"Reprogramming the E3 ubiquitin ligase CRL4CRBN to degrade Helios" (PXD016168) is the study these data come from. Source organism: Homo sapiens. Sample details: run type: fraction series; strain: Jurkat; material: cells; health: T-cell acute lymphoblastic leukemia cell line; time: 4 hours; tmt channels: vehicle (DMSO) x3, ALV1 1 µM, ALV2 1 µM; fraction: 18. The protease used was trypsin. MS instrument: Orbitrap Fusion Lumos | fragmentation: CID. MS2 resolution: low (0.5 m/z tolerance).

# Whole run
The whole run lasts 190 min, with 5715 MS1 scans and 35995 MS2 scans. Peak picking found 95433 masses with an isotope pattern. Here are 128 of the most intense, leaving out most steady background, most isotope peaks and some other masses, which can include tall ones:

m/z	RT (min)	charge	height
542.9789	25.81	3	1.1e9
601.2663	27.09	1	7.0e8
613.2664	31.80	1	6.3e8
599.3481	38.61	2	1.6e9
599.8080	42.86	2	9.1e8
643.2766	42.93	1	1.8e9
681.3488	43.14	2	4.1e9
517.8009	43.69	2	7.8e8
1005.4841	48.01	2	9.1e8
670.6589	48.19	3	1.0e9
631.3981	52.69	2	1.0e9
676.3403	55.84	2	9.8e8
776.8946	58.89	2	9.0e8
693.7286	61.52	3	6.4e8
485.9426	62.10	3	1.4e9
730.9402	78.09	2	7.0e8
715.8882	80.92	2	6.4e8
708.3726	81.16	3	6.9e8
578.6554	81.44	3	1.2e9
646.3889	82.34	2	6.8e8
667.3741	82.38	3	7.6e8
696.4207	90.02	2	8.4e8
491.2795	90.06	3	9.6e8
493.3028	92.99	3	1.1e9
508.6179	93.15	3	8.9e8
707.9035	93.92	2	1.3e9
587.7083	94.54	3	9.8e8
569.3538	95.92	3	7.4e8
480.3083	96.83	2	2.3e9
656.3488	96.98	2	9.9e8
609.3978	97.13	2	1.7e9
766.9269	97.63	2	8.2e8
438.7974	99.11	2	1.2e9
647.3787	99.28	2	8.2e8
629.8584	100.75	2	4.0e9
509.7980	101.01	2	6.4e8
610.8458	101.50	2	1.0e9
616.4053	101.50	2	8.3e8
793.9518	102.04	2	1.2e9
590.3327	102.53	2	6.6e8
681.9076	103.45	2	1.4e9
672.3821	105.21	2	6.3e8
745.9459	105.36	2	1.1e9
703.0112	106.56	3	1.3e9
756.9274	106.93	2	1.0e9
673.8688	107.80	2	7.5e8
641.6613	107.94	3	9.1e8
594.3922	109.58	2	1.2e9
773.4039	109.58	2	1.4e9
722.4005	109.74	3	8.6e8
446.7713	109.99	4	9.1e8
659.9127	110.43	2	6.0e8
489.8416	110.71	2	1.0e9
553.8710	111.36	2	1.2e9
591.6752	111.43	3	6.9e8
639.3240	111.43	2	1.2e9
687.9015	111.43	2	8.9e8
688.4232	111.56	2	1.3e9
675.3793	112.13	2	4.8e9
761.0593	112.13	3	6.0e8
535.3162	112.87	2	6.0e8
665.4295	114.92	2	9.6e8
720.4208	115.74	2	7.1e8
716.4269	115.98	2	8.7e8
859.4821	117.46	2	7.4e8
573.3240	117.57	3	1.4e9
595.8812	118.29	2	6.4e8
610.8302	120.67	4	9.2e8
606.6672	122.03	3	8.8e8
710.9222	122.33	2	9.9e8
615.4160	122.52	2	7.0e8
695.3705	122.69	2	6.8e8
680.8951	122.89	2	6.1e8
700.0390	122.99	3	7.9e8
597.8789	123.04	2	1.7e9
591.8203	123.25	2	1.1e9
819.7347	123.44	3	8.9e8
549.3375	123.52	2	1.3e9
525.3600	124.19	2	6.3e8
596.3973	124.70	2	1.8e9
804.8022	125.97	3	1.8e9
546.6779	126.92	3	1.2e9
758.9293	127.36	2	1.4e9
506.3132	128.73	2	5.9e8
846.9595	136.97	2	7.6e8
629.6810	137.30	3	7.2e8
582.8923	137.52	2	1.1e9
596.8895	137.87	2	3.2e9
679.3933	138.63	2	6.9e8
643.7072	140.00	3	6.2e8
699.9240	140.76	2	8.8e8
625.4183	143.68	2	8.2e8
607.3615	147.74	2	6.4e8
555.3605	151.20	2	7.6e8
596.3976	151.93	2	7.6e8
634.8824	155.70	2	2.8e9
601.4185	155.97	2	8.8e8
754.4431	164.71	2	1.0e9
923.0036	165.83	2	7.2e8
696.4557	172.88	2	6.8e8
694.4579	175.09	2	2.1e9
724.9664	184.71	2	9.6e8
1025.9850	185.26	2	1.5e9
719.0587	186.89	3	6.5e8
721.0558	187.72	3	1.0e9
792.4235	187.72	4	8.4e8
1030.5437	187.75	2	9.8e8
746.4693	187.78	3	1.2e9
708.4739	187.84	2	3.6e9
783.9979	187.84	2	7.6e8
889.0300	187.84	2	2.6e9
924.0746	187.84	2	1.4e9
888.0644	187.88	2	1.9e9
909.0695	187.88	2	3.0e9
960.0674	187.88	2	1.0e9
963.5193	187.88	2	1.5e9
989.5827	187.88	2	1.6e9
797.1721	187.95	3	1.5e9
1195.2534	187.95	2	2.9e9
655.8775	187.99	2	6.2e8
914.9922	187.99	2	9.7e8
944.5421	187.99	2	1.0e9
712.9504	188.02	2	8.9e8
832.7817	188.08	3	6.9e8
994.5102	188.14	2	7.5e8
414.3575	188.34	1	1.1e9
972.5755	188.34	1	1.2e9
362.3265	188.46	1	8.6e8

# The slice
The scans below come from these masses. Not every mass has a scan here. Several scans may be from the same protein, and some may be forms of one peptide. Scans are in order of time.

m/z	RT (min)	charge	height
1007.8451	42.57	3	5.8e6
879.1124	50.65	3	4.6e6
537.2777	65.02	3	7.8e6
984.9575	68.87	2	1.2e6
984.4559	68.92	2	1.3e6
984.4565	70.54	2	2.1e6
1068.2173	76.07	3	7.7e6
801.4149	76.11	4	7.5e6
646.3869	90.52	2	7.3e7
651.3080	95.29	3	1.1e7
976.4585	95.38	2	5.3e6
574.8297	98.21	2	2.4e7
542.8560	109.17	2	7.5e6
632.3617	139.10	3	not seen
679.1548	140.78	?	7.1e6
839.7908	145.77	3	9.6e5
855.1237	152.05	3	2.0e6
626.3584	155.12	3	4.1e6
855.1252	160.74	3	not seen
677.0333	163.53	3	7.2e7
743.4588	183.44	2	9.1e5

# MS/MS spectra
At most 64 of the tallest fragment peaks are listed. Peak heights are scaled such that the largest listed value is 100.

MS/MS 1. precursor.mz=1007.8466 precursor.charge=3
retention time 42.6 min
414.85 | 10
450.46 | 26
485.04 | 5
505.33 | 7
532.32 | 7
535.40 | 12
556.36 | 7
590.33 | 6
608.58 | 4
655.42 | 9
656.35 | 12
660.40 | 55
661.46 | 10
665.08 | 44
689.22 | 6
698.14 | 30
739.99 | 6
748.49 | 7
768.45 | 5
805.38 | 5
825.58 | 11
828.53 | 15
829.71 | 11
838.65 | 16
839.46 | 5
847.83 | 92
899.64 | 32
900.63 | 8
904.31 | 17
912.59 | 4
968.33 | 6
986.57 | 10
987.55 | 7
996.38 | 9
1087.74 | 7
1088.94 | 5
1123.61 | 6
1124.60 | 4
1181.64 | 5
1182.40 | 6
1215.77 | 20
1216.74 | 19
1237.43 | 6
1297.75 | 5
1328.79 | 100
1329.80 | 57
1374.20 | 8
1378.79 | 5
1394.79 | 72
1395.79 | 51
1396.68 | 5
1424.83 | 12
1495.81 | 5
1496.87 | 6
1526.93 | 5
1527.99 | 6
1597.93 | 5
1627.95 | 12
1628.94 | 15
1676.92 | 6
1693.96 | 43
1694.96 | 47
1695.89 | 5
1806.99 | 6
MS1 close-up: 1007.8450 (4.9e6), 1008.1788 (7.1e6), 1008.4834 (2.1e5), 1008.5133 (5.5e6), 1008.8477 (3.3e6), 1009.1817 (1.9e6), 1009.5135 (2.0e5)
Fragment annotation: y(5) (655.42), y(6) +L (768.45), y(7) +G (825.58), y(8) +S (912.59), y(9)^2 +P (505.33), y(10) +N (1123.61), y(12) +SS (1297.75), y(13) +P (1394.79), y(13)^2 (698.14), y(14) +T (1495.81), y(14)^2 (748.49), y(16) +PT (1693.96), y(16)^2 (847.83), y(17) +L (1806.99), y(17)^2 (904.31), y(18)^2 +Q (968.33), y(23)^2 (1181.64), b(3) +(+229.16)-SSQ (532.32), b(4) +Q (660.40), b(6) +PA (828.53), b(6)^2 (414.85), b(7) +A (899.64), b(7)^2 (450.46), b(8) +S (986.57), b(9) +T (1087.74), b(10) +Q (1215.77), b(11) +L (1328.79), b(11)^2 (665.08), b(13) +PT (1526.93), b(14) +T (1627.95), y(16)-NH3 (1676.92), y(16)-H2O^2 (838.65), b(4) isotope (661.46), b(7) isotope (900.63), b(8) isotope (987.55), b(9) isotope (1088.94), y(10) isotope (1124.60), b(10) isotope (1216.74), b(11) isotope (1329.80), y(13) isotope (1395.79), b(13) isotope (1527.99), b(14) isotope (1628.94), y(16) isotope (1694.96)
Likeliest peptide: (+229.16)-SSQQPAASTQLPTTPSSNPSGLNQHTR (almost certain, 99%)
From: Peptide-N(4)-(N-acetyl-beta-glucosaminyl)asparagine amidase (NGLY1, Q96IV0)

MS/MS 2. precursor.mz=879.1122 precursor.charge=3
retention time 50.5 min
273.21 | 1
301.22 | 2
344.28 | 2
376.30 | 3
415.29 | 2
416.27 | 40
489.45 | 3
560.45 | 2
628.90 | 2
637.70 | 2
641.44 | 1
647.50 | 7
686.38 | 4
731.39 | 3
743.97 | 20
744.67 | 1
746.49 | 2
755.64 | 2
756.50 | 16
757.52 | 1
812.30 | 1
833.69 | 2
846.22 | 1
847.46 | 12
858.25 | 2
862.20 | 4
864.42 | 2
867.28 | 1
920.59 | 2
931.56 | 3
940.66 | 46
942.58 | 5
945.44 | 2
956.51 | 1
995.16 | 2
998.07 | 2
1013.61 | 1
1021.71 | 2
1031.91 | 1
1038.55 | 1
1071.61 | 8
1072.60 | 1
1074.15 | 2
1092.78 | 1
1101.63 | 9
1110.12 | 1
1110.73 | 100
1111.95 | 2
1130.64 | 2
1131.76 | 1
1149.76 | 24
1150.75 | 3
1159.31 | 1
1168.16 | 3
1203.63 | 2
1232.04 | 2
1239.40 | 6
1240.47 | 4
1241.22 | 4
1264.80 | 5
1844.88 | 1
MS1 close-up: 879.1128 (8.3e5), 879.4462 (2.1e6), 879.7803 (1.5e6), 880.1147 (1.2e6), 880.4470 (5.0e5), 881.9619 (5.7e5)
Fragment annotation: y(1) +K(+229.16) (376.30), y(2) +L (489.45), y(4) +SA (647.50), y(6) +SV (833.69), y(7) +S (920.59), y(8) +T (1021.71), y(9) +A (1092.78), y(10) +G (1149.76), y(11) +D (1264.80), y(15)^2 (847.46), y(17)^2 +GE (940.66), y(21)^2 (1110.73), y(22)^2 +D (1168.16), b(2) +(+229.16)-AD (416.27), b(5) +PGA (641.44), b(6) +D (756.50), b(8) +GE (942.58), b(9) +A (1013.61), b(12)^2 +SRD (686.38), b(13)^2 +D (743.97), b(19)^2 (995.16), b(22)^2 +SAL (1130.64), y(17)-H2O^2 (931.56), y(21)-H2O^2 (1101.63), b(6) isotope (757.52), y(10) isotope (1150.75)
Likeliest peptide: (+229.16)-ADPGADGEASRDDGATSSVSALK(+229.16) (almost certain, 99%)
From: DNA polymerase epsilon catalytic subunit A (POLE, Q07864)

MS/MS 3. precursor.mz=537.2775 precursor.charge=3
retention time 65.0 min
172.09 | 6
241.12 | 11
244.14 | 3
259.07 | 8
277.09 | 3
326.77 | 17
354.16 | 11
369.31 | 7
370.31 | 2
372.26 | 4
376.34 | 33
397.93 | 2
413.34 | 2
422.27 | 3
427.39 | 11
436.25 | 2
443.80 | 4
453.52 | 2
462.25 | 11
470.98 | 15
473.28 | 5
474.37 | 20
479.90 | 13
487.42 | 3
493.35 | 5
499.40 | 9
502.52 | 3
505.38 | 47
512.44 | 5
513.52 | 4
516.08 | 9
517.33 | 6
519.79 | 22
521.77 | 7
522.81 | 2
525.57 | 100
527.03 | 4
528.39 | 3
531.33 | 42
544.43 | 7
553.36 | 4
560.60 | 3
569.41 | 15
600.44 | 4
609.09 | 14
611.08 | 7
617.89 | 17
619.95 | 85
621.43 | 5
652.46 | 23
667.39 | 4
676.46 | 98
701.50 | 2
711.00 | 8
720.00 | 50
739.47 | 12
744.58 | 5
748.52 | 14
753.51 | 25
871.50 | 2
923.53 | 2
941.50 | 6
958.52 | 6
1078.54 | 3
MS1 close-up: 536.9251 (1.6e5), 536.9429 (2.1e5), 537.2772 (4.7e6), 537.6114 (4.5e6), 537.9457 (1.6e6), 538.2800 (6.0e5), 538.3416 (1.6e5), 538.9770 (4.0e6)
Fragment annotation: y(1) +K(+229.16) (376.34), y(2) +E (505.38), y(3) +F (652.46), y(3)^2 (326.77), y(4) +S (739.47), y(6)^2 +HF (512.44), y(8)^2 +TN (619.95), y(9)^2 +L (676.46), y(10)^2 +S (720.00), y(11)^2 +G (748.52), y(11)^3 (499.40), b(2) +NG (172.09), b(3) +S (259.07), b(4) +L (372.26), b(5) +T (473.28), b(8) +NHF (871.50), b(8)^2 (436.25), b(9) +S (958.52), b(9)^2 (479.90), b(10)^2 +F (553.36), b(11)^2 +E (617.89), y(2)-H2O (487.42), b(3)-H2O (241.12), b(8)-H2O^2 (427.39), b(9)-H2O^2 (470.98), b(11)-H2O^2 (609.09), y(7)^2 or b(6)-H2O (569.41), prec-H2O^3 (531.33)
Likeliest peptide: NGSLTNHFSFEK(+229.16) (almost certain, 99%)
From: Trifunctional purine biosynthetic protein adenosine-3 (GART, P22102)

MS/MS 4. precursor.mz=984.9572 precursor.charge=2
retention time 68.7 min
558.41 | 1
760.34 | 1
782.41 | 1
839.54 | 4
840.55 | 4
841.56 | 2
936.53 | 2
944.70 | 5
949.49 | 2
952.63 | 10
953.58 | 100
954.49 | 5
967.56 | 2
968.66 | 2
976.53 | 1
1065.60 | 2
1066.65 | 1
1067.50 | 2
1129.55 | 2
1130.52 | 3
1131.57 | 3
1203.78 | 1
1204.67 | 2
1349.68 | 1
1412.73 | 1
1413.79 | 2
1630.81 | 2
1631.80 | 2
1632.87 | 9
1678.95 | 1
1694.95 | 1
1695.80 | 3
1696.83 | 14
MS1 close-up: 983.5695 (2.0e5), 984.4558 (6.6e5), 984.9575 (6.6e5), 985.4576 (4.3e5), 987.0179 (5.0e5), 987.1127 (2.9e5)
Fragment annotation: y(8) (839.54), b(7) (1129.55)
Likeliest peptide: (+229.16)-EMM(+15.99)ESFEGPQPADVR isolated at M+1 (about even, 50%); or (+229.16)-EM(+15.99)MESFEGPQPADVR isolated at M+1 (less likely, 35%); or none of these (less likely, 15%)
The site of the modification is ambiguous.
From: RNA-binding protein 5 (RBM5, P52756), if the peptide is right

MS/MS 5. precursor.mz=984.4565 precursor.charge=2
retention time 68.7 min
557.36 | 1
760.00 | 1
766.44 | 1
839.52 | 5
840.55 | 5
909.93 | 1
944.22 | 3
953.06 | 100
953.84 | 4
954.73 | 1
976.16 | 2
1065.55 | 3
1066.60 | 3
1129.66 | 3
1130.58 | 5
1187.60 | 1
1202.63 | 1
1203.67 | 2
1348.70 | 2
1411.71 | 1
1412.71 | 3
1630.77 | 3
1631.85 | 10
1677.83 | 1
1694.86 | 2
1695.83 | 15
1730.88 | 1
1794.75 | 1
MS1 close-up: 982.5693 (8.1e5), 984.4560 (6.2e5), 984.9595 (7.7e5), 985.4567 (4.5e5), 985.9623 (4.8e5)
Fragment annotation: y(5) (557.36), y(8) +GPQ (839.52), b(4) (766.44), b(7) +SFE (1129.66), b(10) +GPQ (1411.71), b(13) +PAD (1694.86)
Likeliest peptide: (+229.16)-EM(+15.99)MESFEGPQPADVR (about even, 45%); or (+229.16)-EMM(+15.99)ESFEGPQPADVR (about even, 45%)
The site of the modification is ambiguous.
From: RNA-binding protein 5 (RBM5, P52756)

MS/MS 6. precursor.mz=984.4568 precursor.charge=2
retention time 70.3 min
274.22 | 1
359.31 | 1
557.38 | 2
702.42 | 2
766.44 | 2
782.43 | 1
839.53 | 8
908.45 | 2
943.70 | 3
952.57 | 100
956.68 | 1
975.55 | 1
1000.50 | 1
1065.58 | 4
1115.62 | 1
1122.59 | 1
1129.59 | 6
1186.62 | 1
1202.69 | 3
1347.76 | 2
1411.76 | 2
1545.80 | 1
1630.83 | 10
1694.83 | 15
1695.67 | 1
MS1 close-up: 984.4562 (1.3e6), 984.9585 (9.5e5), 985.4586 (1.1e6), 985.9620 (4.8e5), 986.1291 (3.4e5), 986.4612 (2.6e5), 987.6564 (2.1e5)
Fragment annotation: y(2) +VR (274.22), y(5) +PAD (557.38), y(8) +GPQ (839.53), y(11) +SFE (1202.69), b(1) +(+229.16)-E (359.31), b(4) +MM(+15.99)E (766.44), b(6) +SF (1000.50), b(7) +E (1129.59), b(8) +G (1186.62), b(10) +PQ (1411.76), b(13) +PAD (1694.83), b(13) isotope (1695.67)
Likeliest peptide: (+229.16)-EMM(+15.99)ESFEGPQPADVR (about even, 50%); or (+229.16)-EM(+15.99)MESFEGPQPADVR (about even, 50%)
The site of the modification is ambiguous.
From: RNA-binding protein 5 (RBM5, P52756)

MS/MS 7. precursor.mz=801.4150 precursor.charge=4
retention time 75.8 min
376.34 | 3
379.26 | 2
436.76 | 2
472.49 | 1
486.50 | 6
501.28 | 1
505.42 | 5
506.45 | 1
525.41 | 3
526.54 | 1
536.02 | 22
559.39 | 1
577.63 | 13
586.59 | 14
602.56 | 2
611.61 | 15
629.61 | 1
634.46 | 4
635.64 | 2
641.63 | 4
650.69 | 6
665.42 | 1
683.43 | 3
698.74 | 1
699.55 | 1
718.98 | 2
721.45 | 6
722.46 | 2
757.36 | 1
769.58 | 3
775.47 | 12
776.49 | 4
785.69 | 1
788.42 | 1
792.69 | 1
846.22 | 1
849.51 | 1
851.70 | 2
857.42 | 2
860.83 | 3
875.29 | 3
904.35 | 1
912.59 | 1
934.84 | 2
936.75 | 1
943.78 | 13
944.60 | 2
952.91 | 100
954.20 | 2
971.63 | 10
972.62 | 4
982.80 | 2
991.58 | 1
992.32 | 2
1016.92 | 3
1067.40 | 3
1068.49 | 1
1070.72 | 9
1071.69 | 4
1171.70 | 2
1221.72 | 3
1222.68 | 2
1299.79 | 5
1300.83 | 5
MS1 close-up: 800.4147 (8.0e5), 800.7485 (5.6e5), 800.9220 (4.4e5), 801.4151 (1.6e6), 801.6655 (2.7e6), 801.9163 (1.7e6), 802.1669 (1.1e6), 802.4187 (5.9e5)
Fragment annotation: y(1) +K(+229.16) (376.34), y(2) +E (505.42), y(3) +E (634.46), y(4) +S (721.45), y(9) (1221.72), y(9)^2 (611.61), y(11)^2 +SQ (718.98), y(16)^2 (952.91), y(18)^2 +TQ (1067.40), b(5) (775.47), b(7) +PV (971.63), b(8) +V (1070.72), b(8)^2 (536.02), b(9)^2 +T (586.59), b(10) +Q (1299.79), y(16)-H2O^2 (943.78), b(17)-H2O^2 (982.80), y(2) isotope (506.45), y(3) isotope (635.64), y(4) isotope (722.46), b(5) isotope (776.49), b(7) isotope (972.62), b(8) isotope (1071.69), y(9) isotope (1222.68), b(10) isotope (1300.83)
Likeliest peptide: (+229.16)-TEVSEPVVTQPSPSVSQPSTSQSEEK(+229.16) (almost certain, 99%)
From: AN1-type zinc finger protein 5 (ZFAND5, O76080)

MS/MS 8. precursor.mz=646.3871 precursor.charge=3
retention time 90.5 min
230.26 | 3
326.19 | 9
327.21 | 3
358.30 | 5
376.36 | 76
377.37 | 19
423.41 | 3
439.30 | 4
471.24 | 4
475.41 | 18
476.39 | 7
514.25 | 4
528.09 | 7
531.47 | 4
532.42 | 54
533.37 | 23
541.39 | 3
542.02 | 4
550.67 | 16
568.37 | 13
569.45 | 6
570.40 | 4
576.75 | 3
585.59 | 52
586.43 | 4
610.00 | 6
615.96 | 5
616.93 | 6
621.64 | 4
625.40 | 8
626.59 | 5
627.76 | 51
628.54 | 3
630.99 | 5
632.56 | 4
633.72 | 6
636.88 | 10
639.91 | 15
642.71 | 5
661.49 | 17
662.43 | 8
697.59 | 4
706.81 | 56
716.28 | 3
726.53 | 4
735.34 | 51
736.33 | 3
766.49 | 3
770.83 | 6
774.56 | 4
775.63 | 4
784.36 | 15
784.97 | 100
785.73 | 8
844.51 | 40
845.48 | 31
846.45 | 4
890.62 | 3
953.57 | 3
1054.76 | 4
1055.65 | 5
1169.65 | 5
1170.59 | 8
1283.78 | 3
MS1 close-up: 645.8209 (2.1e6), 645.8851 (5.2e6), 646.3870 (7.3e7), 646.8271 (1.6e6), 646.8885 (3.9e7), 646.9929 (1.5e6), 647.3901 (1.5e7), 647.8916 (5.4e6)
Fragment annotation: no assignments
Likeliest peptide: no confident match

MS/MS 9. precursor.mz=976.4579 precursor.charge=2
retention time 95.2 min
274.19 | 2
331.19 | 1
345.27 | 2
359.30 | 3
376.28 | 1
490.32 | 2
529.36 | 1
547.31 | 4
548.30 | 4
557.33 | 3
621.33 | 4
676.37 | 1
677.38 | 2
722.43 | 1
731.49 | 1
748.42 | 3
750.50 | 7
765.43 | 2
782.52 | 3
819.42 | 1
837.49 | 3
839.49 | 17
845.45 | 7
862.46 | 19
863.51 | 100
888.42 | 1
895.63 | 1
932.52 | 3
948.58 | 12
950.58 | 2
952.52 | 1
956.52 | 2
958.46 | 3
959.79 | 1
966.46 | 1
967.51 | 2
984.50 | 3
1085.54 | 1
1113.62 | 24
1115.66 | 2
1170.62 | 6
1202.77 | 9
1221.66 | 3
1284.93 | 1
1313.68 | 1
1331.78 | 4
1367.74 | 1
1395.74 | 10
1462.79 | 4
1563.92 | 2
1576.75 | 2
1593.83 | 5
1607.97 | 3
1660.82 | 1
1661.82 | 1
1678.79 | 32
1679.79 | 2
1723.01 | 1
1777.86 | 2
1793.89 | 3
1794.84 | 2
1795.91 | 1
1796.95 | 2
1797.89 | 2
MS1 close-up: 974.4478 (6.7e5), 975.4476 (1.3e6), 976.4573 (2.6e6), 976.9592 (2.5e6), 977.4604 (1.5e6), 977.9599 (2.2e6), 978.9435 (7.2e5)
Fragment annotation: y(2) +VR (274.19), y(5) +PAD (557.33), y(7) +PQ (782.52), y(8) +G (839.49), y(10) +FE (1115.66), y(11) +S (1202.77), y(12) +E (1331.78), y(13) +M (1462.79), y(14) +M (1593.83), b(1) +(+229.16)-E (359.30), b(2) +M (490.32), b(3) +M (621.33), b(4) +E (750.50), b(5) +S (837.49), b(6) +F (984.50), b(7) +E (1113.62), b(8) +G (1170.62), b(10) +PQ (1395.74), b(13) +PAD (1678.79), b(14) +V (1777.86), y(7)-NH3 (765.43), y(9)-H2O (950.58), y(12)-H2O (1313.68), y(14)-NH3 (1576.75), b(13)-H2O (1660.82), b(13)-NH3 (1661.82), b(13) isotope (1679.79)
Likeliest peptide: (+229.16)-EMMESFEGPQPADVR (almost certain, 99%)
From: RNA-binding protein 5 (RBM5, P52756)

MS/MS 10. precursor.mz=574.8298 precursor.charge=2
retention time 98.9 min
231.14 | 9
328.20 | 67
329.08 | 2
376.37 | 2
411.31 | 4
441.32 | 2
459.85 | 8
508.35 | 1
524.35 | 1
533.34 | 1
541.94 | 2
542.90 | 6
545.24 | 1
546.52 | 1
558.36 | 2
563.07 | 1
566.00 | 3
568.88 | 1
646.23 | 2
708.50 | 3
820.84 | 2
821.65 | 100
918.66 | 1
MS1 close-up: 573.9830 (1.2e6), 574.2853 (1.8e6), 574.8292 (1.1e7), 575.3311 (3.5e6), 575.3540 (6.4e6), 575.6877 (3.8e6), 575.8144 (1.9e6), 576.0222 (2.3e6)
Fragment annotation: y(2) +PD (231.14), y(3) +P (328.20), b(4) (708.50), b(5) +L (821.65), b(5)^2 (411.31), b(6) +P (918.66), b(6)^2 (459.85), prec-H2O^2 (566.00)
Likeliest peptide: (+229.16)-LHDLLPPD (highly likely, 95%)
From: CTD small phosphatase-like protein 2 (CTDSPL2, Q05D32)

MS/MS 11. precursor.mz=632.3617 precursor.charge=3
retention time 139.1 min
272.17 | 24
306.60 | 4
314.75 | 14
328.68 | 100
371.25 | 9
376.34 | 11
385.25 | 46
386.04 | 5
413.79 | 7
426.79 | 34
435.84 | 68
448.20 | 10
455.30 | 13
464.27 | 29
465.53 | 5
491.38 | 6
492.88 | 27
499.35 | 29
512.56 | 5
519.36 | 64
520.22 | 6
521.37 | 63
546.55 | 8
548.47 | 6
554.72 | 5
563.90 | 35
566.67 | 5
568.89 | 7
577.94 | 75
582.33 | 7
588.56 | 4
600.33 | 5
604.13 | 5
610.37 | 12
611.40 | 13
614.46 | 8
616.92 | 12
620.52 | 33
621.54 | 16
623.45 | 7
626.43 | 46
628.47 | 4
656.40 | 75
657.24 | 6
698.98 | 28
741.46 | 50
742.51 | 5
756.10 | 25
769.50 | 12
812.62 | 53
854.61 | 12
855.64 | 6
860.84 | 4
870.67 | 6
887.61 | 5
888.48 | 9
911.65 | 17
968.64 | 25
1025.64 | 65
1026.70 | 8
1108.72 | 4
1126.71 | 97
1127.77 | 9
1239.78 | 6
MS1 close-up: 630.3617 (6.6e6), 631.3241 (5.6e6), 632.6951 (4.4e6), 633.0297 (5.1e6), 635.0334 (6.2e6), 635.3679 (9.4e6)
Fragment annotation: y(2) +PR (272.17), y(3) +I (385.25), y(4) +N (499.35), y(5)^2 +E (314.75), y(6) +L (741.46), y(6)^2 (371.25), y(7) +L (854.61), y(8) +G (911.65), y(9) +G (968.64), y(10) +G (1025.64), y(11) +T (1126.71), y(11)^2 (563.90), y(12) +I (1239.78), y(12)^2 (620.52), b(2) +(+229.16)-AF (448.20), b(3) +A (519.36), b(4) +H (656.40), b(4)^2 (328.68), b(5) +I (769.50), b(6) +T (870.67), b(6)^2 (435.84), b(7)^2 +G (464.27), b(8)^2 +G (492.88), b(9)^2 +G (521.37), b(10)^2 +L (577.94), b(12)^2 +LE (698.98), b(13)^2 +N (756.10), b(14)^2 +I (812.62), y(5)-H2O (610.37), y(11)-H2O (1108.72), b(10)-H2O^2 (568.89), a(3) (491.38), y(5)-NH3 or y(12)-H2O^2 (611.40), prec-H2O^3 (626.43), b(3) isotope (520.22), b(4) isotope (657.24), y(6) isotope (742.51), y(7) isotope (855.64), y(10) isotope (1026.70), y(11) isotope (1127.77)
Likeliest peptide: (+229.16)-AFAHITGGGLLENIPR (almost certain, 99%)
From: Trifunctional purine biosynthetic protein adenosine-3 (GART, P22102)

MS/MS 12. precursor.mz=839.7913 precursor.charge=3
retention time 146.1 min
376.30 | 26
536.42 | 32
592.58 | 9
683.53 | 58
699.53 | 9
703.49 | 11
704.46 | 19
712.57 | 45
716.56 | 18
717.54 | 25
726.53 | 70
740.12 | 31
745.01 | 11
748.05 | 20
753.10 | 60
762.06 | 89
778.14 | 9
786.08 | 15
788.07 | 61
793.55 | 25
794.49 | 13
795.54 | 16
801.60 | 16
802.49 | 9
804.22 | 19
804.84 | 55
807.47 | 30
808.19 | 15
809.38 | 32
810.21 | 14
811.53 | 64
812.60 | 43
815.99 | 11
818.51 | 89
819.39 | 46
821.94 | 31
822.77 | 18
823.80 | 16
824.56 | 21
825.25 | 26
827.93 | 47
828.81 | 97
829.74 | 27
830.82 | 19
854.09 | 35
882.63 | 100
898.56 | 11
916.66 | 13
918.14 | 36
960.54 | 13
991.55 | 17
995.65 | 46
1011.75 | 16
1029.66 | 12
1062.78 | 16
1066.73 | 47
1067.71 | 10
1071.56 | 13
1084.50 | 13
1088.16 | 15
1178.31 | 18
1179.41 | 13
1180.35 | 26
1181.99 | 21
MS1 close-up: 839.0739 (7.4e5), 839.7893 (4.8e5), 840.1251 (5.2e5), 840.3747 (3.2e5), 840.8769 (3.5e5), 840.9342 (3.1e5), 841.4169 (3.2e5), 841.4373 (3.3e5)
Fragment annotation: y(1) +K(+229.16) (376.30), y(2) +C(+57.02) (536.42), y(3) +F (683.53), y(4) +Q (811.53), y(5) +A (882.63), y(6) +L (995.65), y(7) +A (1066.73), y(11)^2 (745.01), y(18)^2 (1088.16), b(5) (716.56), b(7) +IS (916.66), b(8) +I (1029.66), b(12)^2 (726.53), b(13)^2 +A (762.06), b(14)^2 +L (818.51), b(15)^2 +A (854.09), b(16)^2 +Q (918.14), b(17)^2 +F (991.55), b(18)^2 +C(+57.02) (1071.56), y(4)-H2O (793.55), b(5)-NH3 (699.53), b(8)-H2O (1011.75), b(12)-H2O^2 (717.54), b(18)-H2O^2 (1062.78), y(12)^2 or a(6) (801.60), y(4) isotope (812.60), y(7) isotope (1067.71)
Likeliest peptide: (+229.16)-ISNTAISISD(-18.01)HTALAQFC(+57.02)K(+229.16) (about even, 40%); or (+229.16)-ISNTAISISDHT(-18.01)ALAQFC(+57.02)K(+229.16) (less likely, 30%); or (+229.16)-ISNTAISIS(-18.01)DHTALAQFC(+57.02)K(+229.16) (less likely, 20%)
The site of the modification is ambiguous.
From: Trifunctional purine biosynthetic protein adenosine-3 (GART, P22102)

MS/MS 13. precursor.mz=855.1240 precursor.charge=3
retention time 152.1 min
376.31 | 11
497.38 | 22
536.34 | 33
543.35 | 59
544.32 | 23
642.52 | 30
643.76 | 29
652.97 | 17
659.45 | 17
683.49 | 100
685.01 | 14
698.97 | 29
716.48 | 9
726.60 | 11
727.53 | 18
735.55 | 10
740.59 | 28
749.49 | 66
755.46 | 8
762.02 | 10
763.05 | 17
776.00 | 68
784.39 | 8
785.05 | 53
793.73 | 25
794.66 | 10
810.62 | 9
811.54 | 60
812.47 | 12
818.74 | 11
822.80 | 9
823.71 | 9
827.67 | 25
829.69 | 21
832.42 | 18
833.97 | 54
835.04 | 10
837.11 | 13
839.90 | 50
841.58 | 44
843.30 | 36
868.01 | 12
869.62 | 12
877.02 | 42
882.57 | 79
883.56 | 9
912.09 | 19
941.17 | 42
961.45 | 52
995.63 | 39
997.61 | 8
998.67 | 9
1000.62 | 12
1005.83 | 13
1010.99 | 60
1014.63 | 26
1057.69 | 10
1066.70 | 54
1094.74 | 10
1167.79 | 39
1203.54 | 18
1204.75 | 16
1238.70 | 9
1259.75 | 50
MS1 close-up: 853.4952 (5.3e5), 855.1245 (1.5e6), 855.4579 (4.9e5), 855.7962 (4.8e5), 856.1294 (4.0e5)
Fragment annotation: y(1) +K(+229.16) (376.31), y(2) +C(+57.02) (536.34), y(3) +F (683.49), y(4) +Q (811.54), y(5) +A (882.57), y(6) +L (995.63), y(7) +A (1066.70), y(8) +T (1167.79), y(9)^2 +H (652.97), y(12)^2 +ISD (810.62), y(16)^2 (1010.99), b(5) (716.48), b(6) +I (829.69), b(8) +S(+27.99)I (1057.69), b(10) +SD (1259.75), b(11)^2 +H (698.97), b(12)^2 +T (749.49), b(13)^2 +A (785.05), b(14)^2 +L (841.58), b(15)^2 +A (877.02), b(16)^2 +Q (941.17), b(17)^2 +F (1014.63), b(18)^2 +C(+57.02) (1094.74), b(12)-H2O^2 (740.59), b(13)-H2O^2 (776.00), b(17)-H2O^2 (1005.83), y(13)^2 or b(15)-H2O^2 (868.01), y(4) isotope (812.47), y(5) isotope (883.56)
Likeliest peptide: (+229.16)-ISNTAIS(+27.99)ISDHTALAQFC(+57.02)K(+229.16) (more likely than not, 70%); or (+229.16)-ISNTAISIS(+27.99)DHTALAQFC(+57.02)K(+229.16) (less likely, 20%); or none of these (less likely, 10%)
The site of the modification is ambiguous.
From: Trifunctional purine biosynthetic protein adenosine-3 (GART, P22102)

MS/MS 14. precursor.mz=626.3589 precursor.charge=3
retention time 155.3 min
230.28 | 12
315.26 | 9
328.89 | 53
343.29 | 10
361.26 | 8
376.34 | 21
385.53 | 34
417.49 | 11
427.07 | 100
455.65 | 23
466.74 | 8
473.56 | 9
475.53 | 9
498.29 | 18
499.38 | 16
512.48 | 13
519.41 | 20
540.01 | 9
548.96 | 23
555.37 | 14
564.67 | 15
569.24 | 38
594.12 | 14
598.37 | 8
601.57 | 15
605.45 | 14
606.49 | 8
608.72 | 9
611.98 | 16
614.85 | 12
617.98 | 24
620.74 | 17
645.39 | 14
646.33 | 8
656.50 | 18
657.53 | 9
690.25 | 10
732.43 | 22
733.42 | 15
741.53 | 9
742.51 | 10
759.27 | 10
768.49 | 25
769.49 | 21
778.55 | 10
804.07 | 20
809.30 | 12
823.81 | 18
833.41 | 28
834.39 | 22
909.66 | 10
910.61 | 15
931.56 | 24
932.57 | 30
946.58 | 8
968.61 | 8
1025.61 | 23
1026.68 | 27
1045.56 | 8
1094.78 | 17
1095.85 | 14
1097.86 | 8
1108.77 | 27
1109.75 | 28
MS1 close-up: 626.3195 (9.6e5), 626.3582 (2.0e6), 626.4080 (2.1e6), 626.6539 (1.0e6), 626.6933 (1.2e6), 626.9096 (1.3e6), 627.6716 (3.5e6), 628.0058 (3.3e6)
Relative to scan 11, the neutral mass is about 18.01 Da lighter. The peaks in common include scan 11's b(3), b(4), b(4)^2, y(6), y(9) and y(10). Shifted by that mass, divided by the ion's charge: scan 11's b(6)^2 to 427.07, b(7)^2 to 455.65, b(9)^2 to 512.48, b(10)^2 to 569.24, b(12)^2 to 690.25.
Fragment annotation: y(6) (741.53), y(9) +GGL (968.61), y(10) +G (1025.61), y(11) +T(-18.01) (1108.77), b(3) +(+229.16)-AFA (519.41), b(4) +H (656.50), b(4)^2 (328.89), b(6)^2 +IT(-18.01) (427.07), b(7) +G (909.66), b(7)^2 (455.65), b(9)^2 +GG (512.48), b(10)^2 +L (569.24), b(12)^2 +LE (690.25), y(3) or b(5)^2 (385.53), prec-H2O^3 (620.74), b(4) isotope (657.53)
Likeliest peptide: (+229.16)-AFAHIT(-18.01)GGGLLENIPR (highly likely, 90%)
From: Trifunctional purine biosynthetic protein adenosine-3 (GART, P22102)

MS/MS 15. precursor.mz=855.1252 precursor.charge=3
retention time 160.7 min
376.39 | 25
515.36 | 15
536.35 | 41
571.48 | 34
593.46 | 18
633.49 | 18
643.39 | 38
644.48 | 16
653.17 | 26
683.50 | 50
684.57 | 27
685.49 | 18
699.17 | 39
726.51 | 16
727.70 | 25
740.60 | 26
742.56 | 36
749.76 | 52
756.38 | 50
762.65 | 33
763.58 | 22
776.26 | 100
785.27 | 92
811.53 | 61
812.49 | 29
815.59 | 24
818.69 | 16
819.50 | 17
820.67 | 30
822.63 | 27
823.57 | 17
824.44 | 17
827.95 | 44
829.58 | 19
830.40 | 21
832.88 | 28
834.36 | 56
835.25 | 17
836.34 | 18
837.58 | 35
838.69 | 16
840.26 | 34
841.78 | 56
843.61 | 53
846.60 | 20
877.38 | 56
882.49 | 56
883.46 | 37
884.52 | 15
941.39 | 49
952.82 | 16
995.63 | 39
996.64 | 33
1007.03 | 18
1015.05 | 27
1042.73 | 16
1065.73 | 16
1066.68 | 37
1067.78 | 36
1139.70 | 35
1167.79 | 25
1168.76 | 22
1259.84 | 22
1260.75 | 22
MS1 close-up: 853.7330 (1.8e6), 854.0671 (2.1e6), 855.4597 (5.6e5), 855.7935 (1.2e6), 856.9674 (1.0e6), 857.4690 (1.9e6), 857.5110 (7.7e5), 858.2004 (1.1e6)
Fragment annotation: y(1) +K(+229.16) (376.39), y(2) +C(+57.02) (536.35), y(3) +F (683.50), y(4) +Q (811.53), y(5) +A (882.49), y(6) +L (995.63), y(7) +A (1066.68), y(8) +T (1167.79), y(9)^2 +H (653.17), b(6) (829.58), b(10) (1259.84), b(11)^2 +H (699.17), b(12)^2 +T (749.76), b(13)^2 +A (785.27), b(14)^2 +L (841.78), b(15)^2 +A (877.38), b(16)^2 +Q (941.39), y(12)-H2O^2 (815.59), b(12)-H2O^2 (740.60), y(3) isotope (684.57), y(5) isotope (883.46), y(8) isotope (1168.76), b(10) isotope (1260.75)
Likeliest peptide: (+229.16)-ISNTAISIS(+27.99)DHTALAQFC(+57.02)K(+229.16) (more likely than not, 75%); or (+229.16)-ISNTAIS(+27.99)ISDHTALAQFC(+57.02)K(+229.16) (less likely, 5%); or none of these (less likely, 20%)
The site of the modification is ambiguous.
From: Trifunctional purine biosynthetic protein adenosine-3 (GART, P22102), if the peptide is right

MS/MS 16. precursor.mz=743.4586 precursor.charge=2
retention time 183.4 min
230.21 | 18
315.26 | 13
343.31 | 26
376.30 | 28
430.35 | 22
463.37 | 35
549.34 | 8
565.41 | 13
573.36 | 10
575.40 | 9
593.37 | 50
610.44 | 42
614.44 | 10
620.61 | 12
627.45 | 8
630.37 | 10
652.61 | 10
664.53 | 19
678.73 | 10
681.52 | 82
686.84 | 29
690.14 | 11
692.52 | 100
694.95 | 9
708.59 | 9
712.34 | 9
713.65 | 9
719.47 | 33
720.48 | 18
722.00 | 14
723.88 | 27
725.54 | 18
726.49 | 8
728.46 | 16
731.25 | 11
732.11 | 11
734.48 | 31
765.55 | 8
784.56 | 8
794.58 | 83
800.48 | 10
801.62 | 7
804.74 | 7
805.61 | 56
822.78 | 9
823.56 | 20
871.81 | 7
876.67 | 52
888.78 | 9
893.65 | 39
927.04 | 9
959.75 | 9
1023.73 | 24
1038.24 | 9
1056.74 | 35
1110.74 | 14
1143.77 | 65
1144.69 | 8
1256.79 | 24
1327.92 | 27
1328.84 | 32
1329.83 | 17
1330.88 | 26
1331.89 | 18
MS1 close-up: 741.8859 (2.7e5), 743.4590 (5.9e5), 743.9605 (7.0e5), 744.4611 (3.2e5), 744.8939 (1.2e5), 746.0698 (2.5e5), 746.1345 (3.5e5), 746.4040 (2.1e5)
Fragment annotation: y(1) +K(+229.16) (376.30), y(2) +S (463.37), y(3) +F (610.44), y(4) +A (681.52), y(5) +I (794.58), y(6) +V (893.65), y(7) +Y (1056.74), y(8) +S (1143.77), b(1) +(+229.16)-L (343.31), b(2) +S (430.35), b(3) +Y (593.37), b(4) +V (692.52), b(5) +I (805.61), b(6) +A (876.67), b(7) +F (1023.73), b(8) +S (1110.74), b(3)-H2O (575.40), a(1) (315.26), a(3) (565.41), a(4) or y(4)-NH3 (664.53), prec-H2O^2 (734.48), y(8) isotope (1144.69)
Likeliest peptide: (+229.16)-LSYVIAFSK(+229.16) (almost certain, 99%)
From: Peptide-N(4)-(N-acetyl-beta-glucosaminyl)asparagine amidase (NGLY1, Q96IV0)

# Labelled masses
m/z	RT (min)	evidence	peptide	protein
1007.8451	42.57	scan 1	(+229.16)-SSQQPAASTQLPTTPSSNPSGLNQHTR	NGLY1
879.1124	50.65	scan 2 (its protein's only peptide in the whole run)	(+229.16)-ADPGADGEASRDDGATSSVSALK(+229.16)	POLE (rests on one peptide)
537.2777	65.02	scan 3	NGSLTNHFSFEK(+229.16)	GART
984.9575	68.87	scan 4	(+229.16)-EMM(+15.99)ESFEGPQPADVR isolated at M+1 (only a guess)	RBM5, if the peptide is right
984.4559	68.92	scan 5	(+229.16)-EM(+15.99)MESFEGPQPADVR (site uncertain)	RBM5
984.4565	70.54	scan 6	(+229.16)-EMM(+15.99)ESFEGPQPADVR (site uncertain)	RBM5
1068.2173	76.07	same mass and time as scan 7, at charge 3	(+229.16)-TEVSEPVVTQPSPSVSQPSTSQSEEK(+229.16)	ZFAND5
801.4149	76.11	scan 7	(+229.16)-TEVSEPVVTQPSPSVSQPSTSQSEEK(+229.16)	ZFAND5
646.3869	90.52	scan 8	unassigned	-
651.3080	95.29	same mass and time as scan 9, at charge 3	(+229.16)-EMMESFEGPQPADVR	RBM5
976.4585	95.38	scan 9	(+229.16)-EMMESFEGPQPADVR	RBM5
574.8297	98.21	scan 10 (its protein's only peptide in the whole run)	(+229.16)-LHDLLPPD	CTDSPL2 (rests on one peptide)
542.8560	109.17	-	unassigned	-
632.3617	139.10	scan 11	(+229.16)-AFAHITGGGLLENIPR	GART
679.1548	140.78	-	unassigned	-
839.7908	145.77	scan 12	(+229.16)-ISNTAISISD(-18.01)HTALAQFC(+57.02)K(+229.16) (site uncertain)	GART
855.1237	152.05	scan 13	(+229.16)-ISNTAIS(+27.99)ISDHTALAQFC(+57.02)K(+229.16) (site uncertain)	GART
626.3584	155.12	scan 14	(+229.16)-AFAHIT(-18.01)GGGLLENIPR	GART
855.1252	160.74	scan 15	(+229.16)-ISNTAISIS(+27.99)DHTALAQFC(+57.02)K(+229.16) (uncertain)	GART, if the peptide is right
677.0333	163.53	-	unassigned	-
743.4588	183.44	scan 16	(+229.16)-LSYVIAFSK(+229.16)	NGLY1

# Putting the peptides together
- Scans 1 and 16: 2 peptides of Peptide-N(4)-(N-acetyl-beta-glucosaminyl)asparagine amidase (NGLY1, Q96IV0). These scans cover residues 124-150 and 373-381 of its 654 residues.
- Scans 3, 11, 12, 13 and 14: 3 peptides of Trifunctional purine biosynthetic protein adenosine-3 (GART, P22102). These scans cover residues 45-63, 677-692 and 794-805 of its 1010 residues. Scan 15 may belong here too.